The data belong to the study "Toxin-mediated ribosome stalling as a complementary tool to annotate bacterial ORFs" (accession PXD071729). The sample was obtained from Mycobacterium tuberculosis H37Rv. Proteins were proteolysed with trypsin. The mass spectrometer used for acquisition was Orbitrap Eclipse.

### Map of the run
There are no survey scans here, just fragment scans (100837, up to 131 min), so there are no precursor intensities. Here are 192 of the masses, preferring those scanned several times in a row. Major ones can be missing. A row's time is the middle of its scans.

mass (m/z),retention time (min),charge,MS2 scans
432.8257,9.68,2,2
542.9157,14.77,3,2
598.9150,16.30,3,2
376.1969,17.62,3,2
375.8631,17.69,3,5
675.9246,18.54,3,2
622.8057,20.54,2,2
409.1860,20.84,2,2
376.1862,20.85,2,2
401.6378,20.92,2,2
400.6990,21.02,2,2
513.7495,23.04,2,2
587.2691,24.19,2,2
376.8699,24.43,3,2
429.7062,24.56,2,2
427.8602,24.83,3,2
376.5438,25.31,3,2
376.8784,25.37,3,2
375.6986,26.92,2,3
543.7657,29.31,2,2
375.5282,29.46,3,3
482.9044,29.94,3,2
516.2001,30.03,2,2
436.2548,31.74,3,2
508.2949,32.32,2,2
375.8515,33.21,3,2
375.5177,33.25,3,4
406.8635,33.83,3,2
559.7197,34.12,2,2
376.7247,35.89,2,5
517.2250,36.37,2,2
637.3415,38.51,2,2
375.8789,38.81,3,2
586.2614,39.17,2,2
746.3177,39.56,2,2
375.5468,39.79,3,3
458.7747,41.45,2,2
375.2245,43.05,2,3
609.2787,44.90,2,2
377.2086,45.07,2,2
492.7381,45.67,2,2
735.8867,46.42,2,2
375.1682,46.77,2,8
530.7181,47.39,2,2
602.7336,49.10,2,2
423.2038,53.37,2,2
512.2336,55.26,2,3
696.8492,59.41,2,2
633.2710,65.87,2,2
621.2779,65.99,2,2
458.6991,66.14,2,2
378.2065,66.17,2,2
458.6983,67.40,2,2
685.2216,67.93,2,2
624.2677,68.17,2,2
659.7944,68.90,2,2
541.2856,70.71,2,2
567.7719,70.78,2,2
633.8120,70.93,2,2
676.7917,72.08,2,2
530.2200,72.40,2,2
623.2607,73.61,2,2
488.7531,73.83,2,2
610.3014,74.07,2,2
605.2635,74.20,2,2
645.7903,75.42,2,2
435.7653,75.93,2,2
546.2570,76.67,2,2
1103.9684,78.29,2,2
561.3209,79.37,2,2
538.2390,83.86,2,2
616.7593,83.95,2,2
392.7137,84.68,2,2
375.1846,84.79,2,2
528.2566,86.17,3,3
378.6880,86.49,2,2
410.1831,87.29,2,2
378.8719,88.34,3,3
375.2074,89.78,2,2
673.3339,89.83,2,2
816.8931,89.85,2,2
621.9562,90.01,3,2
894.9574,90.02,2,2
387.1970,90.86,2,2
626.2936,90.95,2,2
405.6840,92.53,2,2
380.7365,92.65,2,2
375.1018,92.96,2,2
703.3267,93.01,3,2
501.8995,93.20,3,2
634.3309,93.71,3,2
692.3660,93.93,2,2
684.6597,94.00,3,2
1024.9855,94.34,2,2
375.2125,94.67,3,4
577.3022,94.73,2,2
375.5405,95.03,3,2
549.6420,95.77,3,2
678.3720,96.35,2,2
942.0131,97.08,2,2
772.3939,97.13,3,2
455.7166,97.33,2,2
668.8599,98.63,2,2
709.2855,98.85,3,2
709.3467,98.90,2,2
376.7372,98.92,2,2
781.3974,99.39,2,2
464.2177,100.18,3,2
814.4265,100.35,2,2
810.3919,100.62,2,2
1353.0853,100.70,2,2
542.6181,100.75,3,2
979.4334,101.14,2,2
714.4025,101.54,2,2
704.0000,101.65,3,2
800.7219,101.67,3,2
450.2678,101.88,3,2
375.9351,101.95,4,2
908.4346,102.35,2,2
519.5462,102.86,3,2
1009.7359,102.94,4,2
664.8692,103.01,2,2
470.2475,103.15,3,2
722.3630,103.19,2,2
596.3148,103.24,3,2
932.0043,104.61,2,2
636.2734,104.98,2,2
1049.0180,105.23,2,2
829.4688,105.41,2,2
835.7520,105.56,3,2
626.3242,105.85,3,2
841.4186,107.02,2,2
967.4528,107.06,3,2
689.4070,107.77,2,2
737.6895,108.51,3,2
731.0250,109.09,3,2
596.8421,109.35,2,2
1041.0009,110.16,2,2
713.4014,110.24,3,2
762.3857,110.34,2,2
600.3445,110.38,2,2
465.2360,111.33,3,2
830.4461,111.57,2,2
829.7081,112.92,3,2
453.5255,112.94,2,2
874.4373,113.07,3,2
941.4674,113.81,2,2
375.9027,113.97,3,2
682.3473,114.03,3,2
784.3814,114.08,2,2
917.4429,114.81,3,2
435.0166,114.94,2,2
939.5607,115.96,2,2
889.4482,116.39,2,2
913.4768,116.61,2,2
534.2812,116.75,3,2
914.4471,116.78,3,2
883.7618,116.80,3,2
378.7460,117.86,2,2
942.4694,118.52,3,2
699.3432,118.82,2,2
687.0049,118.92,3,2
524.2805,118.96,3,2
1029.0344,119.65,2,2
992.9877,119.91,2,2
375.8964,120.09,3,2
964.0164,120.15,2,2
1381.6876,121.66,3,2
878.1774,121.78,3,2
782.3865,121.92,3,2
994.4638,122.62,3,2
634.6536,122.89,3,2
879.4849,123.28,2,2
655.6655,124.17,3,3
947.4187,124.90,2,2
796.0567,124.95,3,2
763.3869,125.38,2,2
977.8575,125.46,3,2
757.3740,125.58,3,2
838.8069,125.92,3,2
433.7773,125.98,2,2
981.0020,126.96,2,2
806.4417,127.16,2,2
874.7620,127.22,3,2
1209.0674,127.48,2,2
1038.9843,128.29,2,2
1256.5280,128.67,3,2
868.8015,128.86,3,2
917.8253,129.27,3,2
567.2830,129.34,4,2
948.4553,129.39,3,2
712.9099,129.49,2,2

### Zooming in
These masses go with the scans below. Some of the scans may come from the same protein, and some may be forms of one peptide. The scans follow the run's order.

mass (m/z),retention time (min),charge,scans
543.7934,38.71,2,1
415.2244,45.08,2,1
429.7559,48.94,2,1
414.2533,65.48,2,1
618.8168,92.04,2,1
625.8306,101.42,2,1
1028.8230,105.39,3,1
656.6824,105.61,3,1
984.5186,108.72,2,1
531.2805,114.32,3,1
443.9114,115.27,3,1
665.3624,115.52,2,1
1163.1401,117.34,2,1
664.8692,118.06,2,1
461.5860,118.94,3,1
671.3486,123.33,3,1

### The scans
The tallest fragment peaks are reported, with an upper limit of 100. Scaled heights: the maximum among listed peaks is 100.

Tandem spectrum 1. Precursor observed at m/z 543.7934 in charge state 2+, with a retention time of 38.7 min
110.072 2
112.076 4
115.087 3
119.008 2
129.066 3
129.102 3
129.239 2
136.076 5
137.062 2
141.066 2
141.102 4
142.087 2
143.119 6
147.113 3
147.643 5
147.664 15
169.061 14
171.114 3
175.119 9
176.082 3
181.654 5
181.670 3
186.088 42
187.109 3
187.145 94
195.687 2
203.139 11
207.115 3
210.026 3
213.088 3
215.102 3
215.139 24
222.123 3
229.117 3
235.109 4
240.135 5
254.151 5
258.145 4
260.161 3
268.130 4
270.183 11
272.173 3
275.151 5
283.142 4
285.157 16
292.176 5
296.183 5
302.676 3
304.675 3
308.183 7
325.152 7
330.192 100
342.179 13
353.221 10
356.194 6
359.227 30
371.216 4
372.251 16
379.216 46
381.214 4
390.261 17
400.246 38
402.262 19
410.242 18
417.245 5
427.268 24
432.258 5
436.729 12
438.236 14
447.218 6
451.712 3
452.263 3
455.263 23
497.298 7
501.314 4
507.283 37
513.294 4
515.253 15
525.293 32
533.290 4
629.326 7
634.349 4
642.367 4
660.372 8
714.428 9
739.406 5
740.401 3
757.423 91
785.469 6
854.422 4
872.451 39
Sequence: TLDPDIREK (0.95)
Source protein: S-adenosylmethionine synthase (metK, P9WGV1)
Peak identities:
- 147.113: y1
- 432.258: y3
- 660.372: y5
- 757.423: y6
- 379.216: y6++
- 872.451: y7
- 436.729: y7++
- 215.139: b2
- 129.102: y1-H2O
- 258.145: y2-H2O
- 739.406: y6-H2O
- 740.401: y6-NH3
- 187.145: a2

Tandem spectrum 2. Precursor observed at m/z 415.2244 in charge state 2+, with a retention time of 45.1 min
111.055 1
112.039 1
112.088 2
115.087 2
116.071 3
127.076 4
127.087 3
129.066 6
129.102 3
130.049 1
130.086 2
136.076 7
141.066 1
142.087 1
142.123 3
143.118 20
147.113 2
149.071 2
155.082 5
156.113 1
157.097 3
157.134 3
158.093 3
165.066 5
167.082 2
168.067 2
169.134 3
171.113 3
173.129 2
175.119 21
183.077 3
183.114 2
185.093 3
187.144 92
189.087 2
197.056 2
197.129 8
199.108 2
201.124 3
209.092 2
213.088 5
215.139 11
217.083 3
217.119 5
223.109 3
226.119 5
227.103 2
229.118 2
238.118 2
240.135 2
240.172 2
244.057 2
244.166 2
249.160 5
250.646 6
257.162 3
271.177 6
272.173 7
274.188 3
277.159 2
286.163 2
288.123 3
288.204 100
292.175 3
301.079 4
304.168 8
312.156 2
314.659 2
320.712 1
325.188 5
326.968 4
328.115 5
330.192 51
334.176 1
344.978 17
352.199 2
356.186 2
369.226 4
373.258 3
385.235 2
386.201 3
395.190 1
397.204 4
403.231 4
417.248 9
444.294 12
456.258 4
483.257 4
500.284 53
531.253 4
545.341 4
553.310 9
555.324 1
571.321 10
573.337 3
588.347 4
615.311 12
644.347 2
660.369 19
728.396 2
Compared with scan 1, the neutral mass is about 257.14 Da lighter. The peaks in common include scan 1's b2. Moved by the same mass, divided by the ion's charge: scan 1's y3 to 175.119 (y1 here), y5 to 403.231 (y3 here), y6 to 500.284 (y4 here), y6++ to 250.646 (y4++ here), y7 to 615.311 (y5 here).
Sequence: TLDPDIR (0.99)
Source protein: S-adenosylmethionine synthase (metK, P9WGV1)
Peak identities:
- 175.119: y1
- 288.204: y2
- 403.231: y3
- 500.284: y4
- 250.646: y4++
- 615.311: y5
- 728.396: y6
- 215.139: b2
- 158.093: y1-NH3
- 271.177: y2-NH3
- 386.201: y3-NH3
- 483.257: y4-NH3
- 356.186: y6-NH3++
- 197.129: b2-H2O
- 312.156: b3-H2O
- 187.144: a2
- 185.093: int(DP-CO)
- 201.124: int(LD-CO)
- 213.088: int(DP)
- 229.118: int(LD)
- 328.115: int(DPD)
- 112.088: R-NH3 immonium

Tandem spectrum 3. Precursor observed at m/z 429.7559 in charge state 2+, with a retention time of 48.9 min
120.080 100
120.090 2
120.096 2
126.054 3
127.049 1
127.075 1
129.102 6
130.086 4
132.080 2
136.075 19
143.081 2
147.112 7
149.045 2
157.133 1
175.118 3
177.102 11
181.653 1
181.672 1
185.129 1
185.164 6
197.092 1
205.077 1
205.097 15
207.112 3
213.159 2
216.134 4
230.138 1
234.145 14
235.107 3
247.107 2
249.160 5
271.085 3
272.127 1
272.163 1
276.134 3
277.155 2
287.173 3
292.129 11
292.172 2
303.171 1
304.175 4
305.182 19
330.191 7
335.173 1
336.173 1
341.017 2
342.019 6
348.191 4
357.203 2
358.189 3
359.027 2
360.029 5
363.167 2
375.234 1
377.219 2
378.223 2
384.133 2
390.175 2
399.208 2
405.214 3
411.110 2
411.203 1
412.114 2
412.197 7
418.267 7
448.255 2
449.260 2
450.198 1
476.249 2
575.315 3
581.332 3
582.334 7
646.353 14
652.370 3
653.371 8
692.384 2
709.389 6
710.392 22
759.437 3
Sequence: VLAAELSR (0.90)
Source protein: Serine/threonine-protein kinase PknJ (pknJ, P9WI67)
Peak identities:
- 175.118: y1
- 375.234: y3
- 575.315: y5
- 646.353: y6
- 759.437: y7
- 213.159: b2
- 185.164: a2
Likely interfering peptide: FGAYIASK (2+), giving y1 147.112, b2 205.097, y2 234.145, b3 276.134, y3 305.182, y4 418.267, y5 581.332, y6 652.370, y7 709.389

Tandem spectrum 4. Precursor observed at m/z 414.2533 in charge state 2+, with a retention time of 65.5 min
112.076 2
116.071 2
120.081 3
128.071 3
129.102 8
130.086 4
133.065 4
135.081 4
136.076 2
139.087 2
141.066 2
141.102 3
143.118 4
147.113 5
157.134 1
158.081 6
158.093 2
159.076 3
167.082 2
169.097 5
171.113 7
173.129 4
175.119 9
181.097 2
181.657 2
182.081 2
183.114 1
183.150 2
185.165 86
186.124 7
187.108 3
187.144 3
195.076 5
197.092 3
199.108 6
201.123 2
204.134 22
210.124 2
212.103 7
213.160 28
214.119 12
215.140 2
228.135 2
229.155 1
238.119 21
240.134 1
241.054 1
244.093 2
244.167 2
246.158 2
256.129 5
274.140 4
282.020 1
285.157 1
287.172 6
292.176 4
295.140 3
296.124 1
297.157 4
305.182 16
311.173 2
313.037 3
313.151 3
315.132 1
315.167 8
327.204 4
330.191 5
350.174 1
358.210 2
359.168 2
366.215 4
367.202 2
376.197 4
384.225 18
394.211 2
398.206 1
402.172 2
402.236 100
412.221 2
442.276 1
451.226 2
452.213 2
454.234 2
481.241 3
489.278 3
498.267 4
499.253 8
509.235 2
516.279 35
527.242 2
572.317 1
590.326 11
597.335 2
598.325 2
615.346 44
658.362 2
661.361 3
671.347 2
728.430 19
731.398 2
Sequence: VLVNPTGK (0.99)
Source protein: S-adenosylmethionine synthase (metK, P9WGV1)
Peak identities:
- 147.113: y1
- 204.134: y2
- 305.182: y3
- 402.236: y4
- 516.279: y5
- 615.346: y6
- 728.430: y7
- 213.160: b2
- 129.102: y1-H2O
- 130.086: y1-NH3
- 186.124: y2-H2O
- 187.108: y2-NH3
- 287.172: y3-H2O
- 384.225: y4-H2O
- 498.267: y5-H2O
- 499.253: y5-NH3
- 597.335: y6-H2O
- 598.325: y6-NH3
- 185.165: a2
- 141.066: int(TG-H2O)
- 159.076: int(TG)
- 171.113: int(PT-CO)
- 181.097: int(PT-H2O)
- 199.108: int(PT)
- 212.103: int(NP)
- 214.119: int(VN)
- 238.119: int(PTG-H2O)
- 256.129: int(PTG)
- 295.140: int(NPT-H2O)
- 311.173: int(VNP)
- 313.151: int(NPT)
- 327.204: int(LVN)
- 412.221: int(VNPT)

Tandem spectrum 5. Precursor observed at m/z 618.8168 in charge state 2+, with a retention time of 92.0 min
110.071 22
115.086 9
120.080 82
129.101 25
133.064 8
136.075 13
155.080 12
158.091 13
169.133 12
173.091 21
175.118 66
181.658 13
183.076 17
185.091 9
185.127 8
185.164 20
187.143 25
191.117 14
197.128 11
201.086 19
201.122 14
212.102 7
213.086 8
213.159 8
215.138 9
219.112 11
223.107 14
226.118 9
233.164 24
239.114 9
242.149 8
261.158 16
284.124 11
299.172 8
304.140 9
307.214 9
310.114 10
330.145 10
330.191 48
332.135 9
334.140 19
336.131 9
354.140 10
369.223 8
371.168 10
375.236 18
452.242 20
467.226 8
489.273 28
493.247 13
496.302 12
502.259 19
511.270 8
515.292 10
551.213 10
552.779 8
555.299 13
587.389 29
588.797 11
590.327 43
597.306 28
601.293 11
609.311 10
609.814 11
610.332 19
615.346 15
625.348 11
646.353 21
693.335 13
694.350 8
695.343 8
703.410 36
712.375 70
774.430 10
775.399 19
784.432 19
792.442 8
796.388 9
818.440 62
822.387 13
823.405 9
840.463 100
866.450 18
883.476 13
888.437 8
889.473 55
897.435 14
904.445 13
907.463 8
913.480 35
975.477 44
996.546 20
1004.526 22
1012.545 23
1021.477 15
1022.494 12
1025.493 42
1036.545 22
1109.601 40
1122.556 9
Sequence: EAFADITNTVR (0.99)
Source protein: S-adenosylmethionine synthase (metK, P9WGV1)
Peak identities:
- 175.118: y1
- 375.236: y3
- 489.273: y4
- 590.327: y5
- 703.410: y6
- 818.440: y7
- 889.473: y8
- 1036.545: y9
- 201.086: b2
- 158.091: y1-NH3
- 183.076: b2-H2O
- 330.145: b3-H2O
- 173.091: a2
- 609.814: p-H2O++
- 334.140: int(FAD)
- 120.080: F immonium

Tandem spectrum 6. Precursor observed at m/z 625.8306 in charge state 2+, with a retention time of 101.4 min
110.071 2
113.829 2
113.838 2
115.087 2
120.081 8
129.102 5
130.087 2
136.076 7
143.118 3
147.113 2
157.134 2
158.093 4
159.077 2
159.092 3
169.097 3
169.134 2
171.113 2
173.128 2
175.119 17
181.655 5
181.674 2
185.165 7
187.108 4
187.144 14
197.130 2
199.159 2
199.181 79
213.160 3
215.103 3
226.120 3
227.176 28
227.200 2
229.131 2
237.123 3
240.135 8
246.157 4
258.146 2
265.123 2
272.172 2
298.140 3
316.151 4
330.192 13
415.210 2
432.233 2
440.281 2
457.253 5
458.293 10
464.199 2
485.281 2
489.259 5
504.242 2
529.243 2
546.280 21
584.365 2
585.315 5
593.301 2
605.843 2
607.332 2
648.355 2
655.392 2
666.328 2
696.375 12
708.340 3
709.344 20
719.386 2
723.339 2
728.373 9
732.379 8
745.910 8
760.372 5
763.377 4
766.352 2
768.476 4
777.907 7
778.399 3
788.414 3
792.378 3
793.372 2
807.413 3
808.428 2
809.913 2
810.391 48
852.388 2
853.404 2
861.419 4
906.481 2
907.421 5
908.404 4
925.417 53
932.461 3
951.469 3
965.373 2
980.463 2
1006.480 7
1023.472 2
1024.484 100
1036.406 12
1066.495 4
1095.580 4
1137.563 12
Sequence: IIVDTYGGWAR (0.99)
Source protein: S-adenosylmethionine synthase (metK, P9WGV1)
Peak identities:
- 175.119: y1
- 246.157: y2
- 432.233: y3
- 489.259: y4
- 546.280: y5
- 709.344: y6
- 810.391: y7
- 925.417: y8
- 1024.484: y9
- 1137.563: y10
- 227.176: b2
- 158.093: y1-NH3
- 229.131: y2-NH3
- 415.210: y3-NH3
- 792.378: y7-H2O
- 1006.480: y9-H2O
- 199.181: a2
- 185.165: int(IV-CO)
- 187.108: int(VD-CO)
- 213.160: int(IV)
- 215.103: int(VD)
- 298.140: int(VDT-H2O)
- 316.151: int(VDT)
- 136.076: Y immonium
- 159.092: W immonium
Likely interfering peptide: IGFAEFGAPQGR (2+), giving b2 171.113, y4 457.253, y6 585.315, y7 732.379, y8 861.419, y9 932.461

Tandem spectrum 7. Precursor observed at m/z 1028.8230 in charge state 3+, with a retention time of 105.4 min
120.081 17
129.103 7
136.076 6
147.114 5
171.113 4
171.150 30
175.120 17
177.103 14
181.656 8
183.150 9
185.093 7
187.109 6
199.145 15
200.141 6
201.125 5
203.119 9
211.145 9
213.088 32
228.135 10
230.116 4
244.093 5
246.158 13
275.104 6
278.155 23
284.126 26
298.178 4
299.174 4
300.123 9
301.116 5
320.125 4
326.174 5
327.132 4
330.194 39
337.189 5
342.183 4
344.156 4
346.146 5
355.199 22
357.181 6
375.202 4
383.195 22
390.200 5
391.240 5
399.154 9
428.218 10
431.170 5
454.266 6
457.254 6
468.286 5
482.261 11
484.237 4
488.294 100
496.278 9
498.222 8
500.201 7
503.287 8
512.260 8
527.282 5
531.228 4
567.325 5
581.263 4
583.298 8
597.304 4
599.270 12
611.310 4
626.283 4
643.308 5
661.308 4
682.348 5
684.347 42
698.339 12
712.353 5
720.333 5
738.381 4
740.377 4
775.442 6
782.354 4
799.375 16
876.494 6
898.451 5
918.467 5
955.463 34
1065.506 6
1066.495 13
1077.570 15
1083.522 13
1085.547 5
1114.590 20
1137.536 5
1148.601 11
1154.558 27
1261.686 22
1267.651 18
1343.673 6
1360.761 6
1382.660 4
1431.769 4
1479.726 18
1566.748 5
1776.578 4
Sequence: GFDGATC[Carbamidomethyl]GVNIGIGAQSPDIAQGVDTAHEAR (0.99)
Source protein: S-adenosylmethionine synthase (metK, P9WGV1)
Peak identities:
- 175.120: y1
- 246.158: y2
- 375.202: y3
- 512.260: y4
- 583.298: y5
- 684.347: y6
- 799.375: y7
- 898.451: y8
- 955.463: y9
- 1083.522: y10
- 1154.558: y11
- 1267.651: y12
- 1382.660: y13
- 1479.726: y14
- 740.377: y14++
- 1566.748: y15
- 320.125: b3
- 782.354: y7-NH3
- 1065.506: y10-H2O
- 1066.495: y10-NH3
- 1137.536: y11-NH3
- 531.228: b6-H2O
- 177.103: a2
- 228.135: int(GIG)
- 230.116: int(GAT)
- 244.093: int(DGA)
- 299.174: int(GIGA)
- 300.123: int(SPD)
- 326.174: int(PDI)
- 344.156: int(GAQS)
- 428.218: int(DIAQ)
- 120.081: F immonium

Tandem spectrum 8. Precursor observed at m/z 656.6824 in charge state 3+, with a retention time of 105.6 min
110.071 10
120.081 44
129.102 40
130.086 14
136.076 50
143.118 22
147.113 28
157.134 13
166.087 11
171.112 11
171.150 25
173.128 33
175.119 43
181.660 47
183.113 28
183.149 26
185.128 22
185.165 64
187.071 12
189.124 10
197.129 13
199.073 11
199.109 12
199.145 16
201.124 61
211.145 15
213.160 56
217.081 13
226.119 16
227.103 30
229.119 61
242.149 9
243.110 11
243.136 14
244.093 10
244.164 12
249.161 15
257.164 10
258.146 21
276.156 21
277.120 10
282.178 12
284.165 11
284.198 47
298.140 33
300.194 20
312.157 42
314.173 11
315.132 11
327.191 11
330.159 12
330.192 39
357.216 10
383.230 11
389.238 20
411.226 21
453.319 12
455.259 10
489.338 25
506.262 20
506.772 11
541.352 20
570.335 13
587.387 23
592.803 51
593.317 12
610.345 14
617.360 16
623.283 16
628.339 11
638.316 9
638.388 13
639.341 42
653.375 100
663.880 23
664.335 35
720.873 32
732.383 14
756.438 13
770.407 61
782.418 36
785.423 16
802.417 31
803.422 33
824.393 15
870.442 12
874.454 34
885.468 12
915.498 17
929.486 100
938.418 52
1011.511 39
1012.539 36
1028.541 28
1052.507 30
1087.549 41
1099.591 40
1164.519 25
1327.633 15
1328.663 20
Sequence: LDTVVISTQHAADIDLEK (0.99)
Source protein: S-adenosylmethionine synthase (metK, P9WGV1)
Peak identities:
- 147.113: y1
- 276.156: y2
- 389.238: y3
- 617.360: y5
- 732.383: y6
- 803.422: y7
- 874.454: y8
- 1011.511: y9
- 506.262: y9++
- 1327.633: y12
- 664.335: y12++
- 720.873: y13++
- 770.407: y14++
- 229.119: b2
- 129.102: y1-H2O
- 130.086: y1-NH3
- 258.146: y2-H2O
- 312.157: b3-H2O
- 411.226: b4-H2O
- 201.124: a2
- 300.194: int(TVV)
- 110.071: H immonium
Likely interfering peptide: VLAVFEPAGPGVR (2+), giving y1 175.119, b2 213.160, b3 284.198, y7 653.375, y8 782.418, y9 929.486, y11 1099.591

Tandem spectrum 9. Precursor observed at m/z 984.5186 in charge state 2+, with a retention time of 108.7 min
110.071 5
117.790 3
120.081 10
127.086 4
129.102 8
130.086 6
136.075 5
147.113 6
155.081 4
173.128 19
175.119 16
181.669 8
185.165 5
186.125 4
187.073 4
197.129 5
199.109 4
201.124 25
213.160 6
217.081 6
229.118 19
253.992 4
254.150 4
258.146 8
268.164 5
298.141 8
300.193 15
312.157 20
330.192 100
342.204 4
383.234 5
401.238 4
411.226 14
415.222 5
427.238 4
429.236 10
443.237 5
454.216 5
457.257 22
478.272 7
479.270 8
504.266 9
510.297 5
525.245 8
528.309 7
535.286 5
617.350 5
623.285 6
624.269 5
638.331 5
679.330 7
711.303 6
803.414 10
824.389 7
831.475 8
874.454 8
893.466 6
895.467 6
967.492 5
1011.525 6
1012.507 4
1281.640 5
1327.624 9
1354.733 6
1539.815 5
The same neutral mass as scan 8, in a different charge state, but 3 min later. Recurring here: that scan's b2, y1, y5, y7, y8 and y9.
Sequence: LDTVVISTQHAADIDLEK (0.99)
Source protein: S-adenosylmethionine synthase (metK, P9WGV1)
Peak identities:
- 147.113: y1
- 504.266: y4
- 617.350: y5
- 803.414: y7
- 874.454: y8
- 1011.525: y9
- 1539.815: y14
- 229.118: b2
- 429.236: b4
- 528.309: b5
- 129.102: y1-H2O
- 130.086: y1-NH3
- 258.146: y2-H2O
- 312.157: b3-H2O
- 411.226: b4-H2O
- 510.297: b5-H2O
- 201.124: a2
- 401.238: a4
- 300.193: int(TVV)
- 342.204: int(IDL)
- 415.222: int(DTVV)
- 110.071: H immonium

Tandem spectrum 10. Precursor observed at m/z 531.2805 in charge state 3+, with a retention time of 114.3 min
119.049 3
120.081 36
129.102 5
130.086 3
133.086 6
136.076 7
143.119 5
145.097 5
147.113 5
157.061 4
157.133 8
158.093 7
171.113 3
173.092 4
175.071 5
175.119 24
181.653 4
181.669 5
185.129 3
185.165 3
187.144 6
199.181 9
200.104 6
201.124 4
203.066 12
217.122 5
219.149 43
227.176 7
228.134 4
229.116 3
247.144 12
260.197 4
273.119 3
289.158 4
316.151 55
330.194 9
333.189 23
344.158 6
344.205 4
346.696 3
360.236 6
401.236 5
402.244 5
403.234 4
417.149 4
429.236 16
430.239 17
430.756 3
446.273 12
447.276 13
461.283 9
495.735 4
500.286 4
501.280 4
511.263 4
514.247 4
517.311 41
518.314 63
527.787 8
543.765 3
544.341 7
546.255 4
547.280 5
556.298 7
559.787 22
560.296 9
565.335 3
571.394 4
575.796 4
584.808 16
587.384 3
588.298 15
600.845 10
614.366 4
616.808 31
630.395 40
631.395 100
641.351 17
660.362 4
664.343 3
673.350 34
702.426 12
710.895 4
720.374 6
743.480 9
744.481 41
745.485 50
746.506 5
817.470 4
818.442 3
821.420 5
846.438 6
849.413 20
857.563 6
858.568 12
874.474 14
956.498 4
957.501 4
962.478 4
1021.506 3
Sequence: FVLGGPM[Oxidation]GDAGLTGRK (0.95)
Source protein: S-adenosylmethionine synthase (metK, P9WGV1)
Peak identities:
- 147.113: y1
- 360.236: y3
- 461.283: y4
- 631.395: y6
- 702.426: y7
- 874.474: y9
- 1021.506: y10
- 511.263: y10++
- 559.787: y11++
- 588.298: y12++
- 616.808: y13++
- 673.350: y14++
- 247.144: b2
- 129.102: y1-H2O
- 130.086: y1-NH3
- 614.366: y6-NH3
- 527.787: y11-CH4SO++
- 556.298: y12-CH4SO++
- 584.808: y13-CH4SO++
- 641.351: y14-CH4SO++
- 664.343: y14-H2O++
- 219.149: a2
- 228.134: int(LGG)
- 120.081: F immonium
Likely interfering peptide: SDLLIALGTR (2+), giving y1 175.119, b2 203.066, b3 316.151, y3 333.189, b4 429.236, y4 446.273, y5 517.311, y6 630.395, y7 743.480

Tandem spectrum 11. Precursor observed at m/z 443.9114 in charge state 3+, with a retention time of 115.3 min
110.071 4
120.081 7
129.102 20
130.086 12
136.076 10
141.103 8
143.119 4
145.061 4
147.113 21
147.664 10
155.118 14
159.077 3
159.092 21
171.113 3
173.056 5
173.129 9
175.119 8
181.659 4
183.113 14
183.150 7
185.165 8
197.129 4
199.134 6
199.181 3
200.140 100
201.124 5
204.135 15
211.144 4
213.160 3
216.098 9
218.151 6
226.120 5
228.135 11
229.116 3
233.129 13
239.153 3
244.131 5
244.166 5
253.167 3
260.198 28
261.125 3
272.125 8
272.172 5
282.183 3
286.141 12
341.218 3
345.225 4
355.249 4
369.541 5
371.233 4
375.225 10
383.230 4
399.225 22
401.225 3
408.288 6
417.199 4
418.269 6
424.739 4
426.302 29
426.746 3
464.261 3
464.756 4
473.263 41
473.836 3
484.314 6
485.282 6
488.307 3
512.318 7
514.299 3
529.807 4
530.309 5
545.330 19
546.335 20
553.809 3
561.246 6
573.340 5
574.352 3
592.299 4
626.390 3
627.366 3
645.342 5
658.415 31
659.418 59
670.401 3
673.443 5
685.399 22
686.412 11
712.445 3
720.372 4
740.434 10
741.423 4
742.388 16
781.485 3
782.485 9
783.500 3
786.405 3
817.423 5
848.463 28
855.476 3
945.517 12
Sequence: N[Deamidated]GVLPYLRPDGK (0.98)
Source protein: S-adenosylmethionine synthase (metK, P9WGV1)
Peak identities:
- 147.113: y1
- 204.135: y2
- 685.399: y6
- 848.463: y7
- 424.739: y7++
- 945.517: y8
- 473.263: y8++
- 529.807: y9++
- 173.056: b2
- 272.125: b3
- 129.102: y1-H2O
- 130.086: y1-NH3
- 464.261: y8-H2O++
- 145.061: a2
- 244.131: a3
- 530.309: int(PYLR)
- 627.366: int(PYLRP)
- 742.388: int(PYLRPD)
- 136.076: Y immonium

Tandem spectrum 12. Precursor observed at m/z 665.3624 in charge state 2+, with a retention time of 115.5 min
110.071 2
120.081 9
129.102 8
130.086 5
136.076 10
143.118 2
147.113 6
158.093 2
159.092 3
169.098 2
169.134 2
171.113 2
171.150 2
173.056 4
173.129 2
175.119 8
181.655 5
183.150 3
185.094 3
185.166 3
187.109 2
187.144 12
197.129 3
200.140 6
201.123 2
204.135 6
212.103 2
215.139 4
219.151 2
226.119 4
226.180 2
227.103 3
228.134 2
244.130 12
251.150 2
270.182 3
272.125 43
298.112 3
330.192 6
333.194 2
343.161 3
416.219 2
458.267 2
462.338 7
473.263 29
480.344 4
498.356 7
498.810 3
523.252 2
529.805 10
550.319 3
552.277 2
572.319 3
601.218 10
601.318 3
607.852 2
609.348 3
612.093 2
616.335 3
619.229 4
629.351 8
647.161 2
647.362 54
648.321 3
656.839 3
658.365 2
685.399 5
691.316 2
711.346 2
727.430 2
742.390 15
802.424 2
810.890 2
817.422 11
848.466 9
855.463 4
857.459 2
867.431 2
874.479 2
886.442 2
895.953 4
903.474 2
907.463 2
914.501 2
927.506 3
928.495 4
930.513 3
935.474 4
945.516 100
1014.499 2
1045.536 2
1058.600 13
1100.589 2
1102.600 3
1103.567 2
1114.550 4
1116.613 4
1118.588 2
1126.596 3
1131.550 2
The same neutral mass as scan 11, in a different charge state and at about the same time. Shared peaks include scan 11's b3, y1, y2, y6, y7, y8, y8++ and y9++.
Sequence: N[Deamidated]GVLPYLRPDGK (0.99)
Source protein: S-adenosylmethionine synthase (metK, P9WGV1)
Peak identities:
- 147.113: y1
- 204.135: y2
- 416.219: y4
- 572.319: y5
- 685.399: y6
- 848.466: y7
- 945.516: y8
- 473.263: y8++
- 1058.600: y9
- 529.805: y9++
- 607.852: y11++
- 173.056: b2
- 272.125: b3
- 914.501: b8
- 1126.596: b10
- 129.102: y1-H2O
- 130.086: y1-NH3
- 187.109: y2-NH3
- 927.506: y8-H2O
- 928.495: y8-NH3
- 244.130: a3
- 270.182: int(GVL)
- 742.390: int(PYLRPD)
- 136.076: Y immonium

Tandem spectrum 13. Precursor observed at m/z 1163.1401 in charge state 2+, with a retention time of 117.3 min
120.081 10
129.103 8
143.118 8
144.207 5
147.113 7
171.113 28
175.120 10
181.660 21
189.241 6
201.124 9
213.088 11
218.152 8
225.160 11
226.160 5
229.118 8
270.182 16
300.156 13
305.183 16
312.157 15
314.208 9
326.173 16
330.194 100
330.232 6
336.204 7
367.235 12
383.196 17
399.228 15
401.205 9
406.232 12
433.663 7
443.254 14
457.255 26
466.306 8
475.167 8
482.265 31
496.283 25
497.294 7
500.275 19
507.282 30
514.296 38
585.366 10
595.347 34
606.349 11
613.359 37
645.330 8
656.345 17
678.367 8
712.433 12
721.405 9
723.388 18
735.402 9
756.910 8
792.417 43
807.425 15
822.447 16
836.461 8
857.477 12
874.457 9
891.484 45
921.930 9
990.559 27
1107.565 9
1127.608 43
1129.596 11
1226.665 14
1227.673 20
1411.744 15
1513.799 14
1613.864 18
Sequence: VAVETLVTTGQVHVVGEVTTSAK (0.99)
Source protein: S-adenosylmethionine synthase (metK, P9WGV1)
Peak identities:
- 147.113: y1
- 218.152: y2
- 305.183: y3
- 406.232: y4
- 507.282: y5
- 606.349: y6
- 735.402: y7
- 792.417: y8
- 891.484: y9
- 990.559: y10
- 1127.608: y11
- 1226.665: y12
- 1411.744: y14
- 756.910: y15++
- 1613.864: y16
- 807.425: y16++
- 171.113: b2
- 270.182: b3
- 399.228: b4
- 500.275: b5
- 613.359: b6
- 712.433: b7
- 129.103: y1-H2O
- 201.124: y2-NH3
- 874.457: y9-NH3
- 482.265: b5-H2O
- 595.347: b6-H2O
- 143.118: a2
- 585.366: a6
- 229.118: int(VE)
- 300.156: int(AVE)
- 314.208: int(TLV)
- 336.204: int(VHV)
- 401.205: int(AVET)
- 443.254: int(VETL)
- 1227.673: y12 13C

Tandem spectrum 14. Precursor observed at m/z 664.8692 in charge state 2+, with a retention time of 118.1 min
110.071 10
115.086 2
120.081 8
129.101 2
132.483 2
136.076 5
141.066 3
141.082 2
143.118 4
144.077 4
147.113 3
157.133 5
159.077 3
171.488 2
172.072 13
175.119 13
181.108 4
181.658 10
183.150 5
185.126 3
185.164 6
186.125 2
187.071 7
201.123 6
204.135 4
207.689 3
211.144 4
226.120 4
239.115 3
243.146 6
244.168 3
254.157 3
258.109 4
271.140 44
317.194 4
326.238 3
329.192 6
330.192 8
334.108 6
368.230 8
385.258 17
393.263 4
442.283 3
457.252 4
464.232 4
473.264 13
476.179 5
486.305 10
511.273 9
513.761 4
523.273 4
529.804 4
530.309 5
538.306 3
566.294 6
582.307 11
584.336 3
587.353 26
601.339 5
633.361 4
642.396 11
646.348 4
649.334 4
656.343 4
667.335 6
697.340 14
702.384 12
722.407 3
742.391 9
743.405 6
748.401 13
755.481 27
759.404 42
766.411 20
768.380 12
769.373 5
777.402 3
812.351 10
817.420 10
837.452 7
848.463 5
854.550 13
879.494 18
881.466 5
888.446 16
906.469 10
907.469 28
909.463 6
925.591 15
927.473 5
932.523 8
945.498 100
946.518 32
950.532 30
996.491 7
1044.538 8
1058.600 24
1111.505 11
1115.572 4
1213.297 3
Compared with scan 12, the neutral mass is about 0.99 Da lighter. Shared peaks include scan 12's y1, y2, y7, y8++, y9 and y9++. Moved by the same mass: scan 12's b2 to 172.072, b3 to 271.140.
Sequence: NGVLPYLRPDGK (0.95)
Source protein: S-adenosylmethionine synthase (metK, P9WGV1)
Peak identities:
- 147.113: y1
- 204.135: y2
- 848.463: y7
- 473.264: y8++
- 1058.600: y9
- 529.804: y9++
- 172.072: b2
- 271.140: b3
- 129.101: y1-H2O
- 186.125: y2-H2O
- 144.077: a2
- 243.146: a3
- 530.309: int(PYLR)
- 742.391: int(PYLRPD)
- 136.076: Y immonium
Likely interfering peptide: LDTVHTVIAVGEGDTTPLR (3+), giving y1 175.119, y3 385.258, y4 486.305, b5 566.294, y5 587.353, y6 702.384, y7 759.404, b7 766.411, b8 879.494, y8 888.446, b9 950.532, y10 1044.538, y11 1115.572

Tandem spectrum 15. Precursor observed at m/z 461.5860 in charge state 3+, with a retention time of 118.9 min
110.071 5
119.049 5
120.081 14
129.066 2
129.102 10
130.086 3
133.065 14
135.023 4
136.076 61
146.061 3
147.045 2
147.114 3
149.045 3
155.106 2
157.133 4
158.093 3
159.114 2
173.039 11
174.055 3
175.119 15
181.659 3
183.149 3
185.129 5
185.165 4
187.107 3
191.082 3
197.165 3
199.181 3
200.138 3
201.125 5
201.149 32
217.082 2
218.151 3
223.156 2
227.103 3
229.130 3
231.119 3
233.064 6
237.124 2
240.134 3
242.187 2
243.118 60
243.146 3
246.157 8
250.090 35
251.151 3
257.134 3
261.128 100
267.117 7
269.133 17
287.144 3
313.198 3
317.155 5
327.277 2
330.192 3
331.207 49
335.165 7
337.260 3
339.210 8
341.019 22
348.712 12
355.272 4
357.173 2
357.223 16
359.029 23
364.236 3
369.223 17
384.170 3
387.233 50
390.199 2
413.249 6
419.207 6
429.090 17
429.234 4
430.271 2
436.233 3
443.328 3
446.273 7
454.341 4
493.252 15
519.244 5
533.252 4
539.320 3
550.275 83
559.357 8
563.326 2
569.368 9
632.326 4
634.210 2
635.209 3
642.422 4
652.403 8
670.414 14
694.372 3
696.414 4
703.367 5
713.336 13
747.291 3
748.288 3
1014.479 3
Sequence: KIIVDTYGGW[Trp->Kynurenin]AR (0.90)
Source protein: S-adenosylmethionine synthase (metK, P9WGV1)
Peak identities:
- 175.119: y1
- 246.157: y2
- 436.233: y3
- 493.252: y4
- 550.275: y5
- 713.336: y6
- 357.173: y6++
- 242.187: b2
- 355.272: b3
- 454.341: b4
- 569.368: b5
- 670.414: b6
- 158.093: y1-NH3
- 229.130: y2-NH3
- 419.207: y3-NH3
- 533.252: y5-NH3
- 337.260: b3-H2O
- 652.403: b6-H2O
- 327.277: a3
- 642.422: a6
- 429.234: int(IVDT)
- 136.076: Y immonium

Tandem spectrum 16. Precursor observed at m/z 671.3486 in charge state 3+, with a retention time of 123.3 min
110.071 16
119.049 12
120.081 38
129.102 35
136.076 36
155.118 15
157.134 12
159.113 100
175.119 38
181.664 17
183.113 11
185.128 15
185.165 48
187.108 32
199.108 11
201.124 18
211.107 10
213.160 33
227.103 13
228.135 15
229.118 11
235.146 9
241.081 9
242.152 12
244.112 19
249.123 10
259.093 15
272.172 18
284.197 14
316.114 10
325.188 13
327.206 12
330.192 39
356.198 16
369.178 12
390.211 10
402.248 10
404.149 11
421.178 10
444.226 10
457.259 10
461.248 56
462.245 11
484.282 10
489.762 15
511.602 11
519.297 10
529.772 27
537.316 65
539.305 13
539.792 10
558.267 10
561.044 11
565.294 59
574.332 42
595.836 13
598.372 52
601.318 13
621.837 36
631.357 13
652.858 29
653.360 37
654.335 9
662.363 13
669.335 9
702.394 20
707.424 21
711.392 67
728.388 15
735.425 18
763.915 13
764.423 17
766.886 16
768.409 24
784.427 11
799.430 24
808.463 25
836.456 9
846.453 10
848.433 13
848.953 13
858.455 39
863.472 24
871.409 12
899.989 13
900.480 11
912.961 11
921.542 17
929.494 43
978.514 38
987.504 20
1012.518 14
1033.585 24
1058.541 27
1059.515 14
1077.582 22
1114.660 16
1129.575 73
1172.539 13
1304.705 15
Sequence: SVEEYVNLVDQHPNVLR selected as M+1 (0.90)
Source protein: Probable transcriptional regulatory protein (Probably AsnC-family) (Rv3050c, I6XG13)
Peak identities:
- 175.119: y1
- 598.372: y5
- 735.425: y6
- 978.514: y8
- 489.762: y8++
- 1077.582: y9
- 595.836: y10++
- 1304.705: y11
- 652.858: y11++
- 702.394: y12++
- 848.433: y14++
- 912.961: y15++
- 187.108: b2
- 484.282: y4-NH3
- 846.453: y7-NH3
- 159.113: a2
- 110.071: H immonium
- 136.076: Y immonium
- 653.360: y11++ 13C

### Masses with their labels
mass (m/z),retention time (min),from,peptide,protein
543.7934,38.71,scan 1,TLDPDIREK,metK
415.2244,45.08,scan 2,TLDPDIR,metK
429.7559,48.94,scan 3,VLAAELSR,pknJ
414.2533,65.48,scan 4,VLVNPTGK,metK
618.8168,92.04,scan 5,EAFADITNTVR,metK
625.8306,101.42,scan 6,IIVDTYGGWAR,metK
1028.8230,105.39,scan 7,GFDGATC[Carbamidomethyl]GVNIGIGAQSPDIAQGVDTAHEAR,metK
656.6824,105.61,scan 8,LDTVVISTQHAADIDLEK,metK
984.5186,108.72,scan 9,LDTVVISTQHAADIDLEK,metK
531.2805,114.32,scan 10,FVLGGPM[Oxidation]GDAGLTGRK,metK
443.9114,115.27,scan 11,N[Deamidated]GVLPYLRPDGK,metK
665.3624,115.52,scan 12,N[Deamidated]GVLPYLRPDGK,metK
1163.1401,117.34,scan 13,VAVETLVTTGQVHVVGEVTTSAK,metK
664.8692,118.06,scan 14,NGVLPYLRPDGK,metK
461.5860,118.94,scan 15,KIIVDTYGGW[Trp->Kynurenin]AR,metK
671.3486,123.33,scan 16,SVEEYVNLVDQHPNVLR selected as M+1,Probable transcriptional regulatory protein (Probably AsnC-family) (I6XG13)

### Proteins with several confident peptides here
- Scans 1, 2, 4, 5, 6, 7, 8, 9, 10, 11, 12, 13, 14 and 15: 11 peptides of S-adenosylmethionine synthase (metK, P9WGV1). These scans cover residues 42-75, 89-119, 170-181, 196-222 and 243-277 of its 403 residues.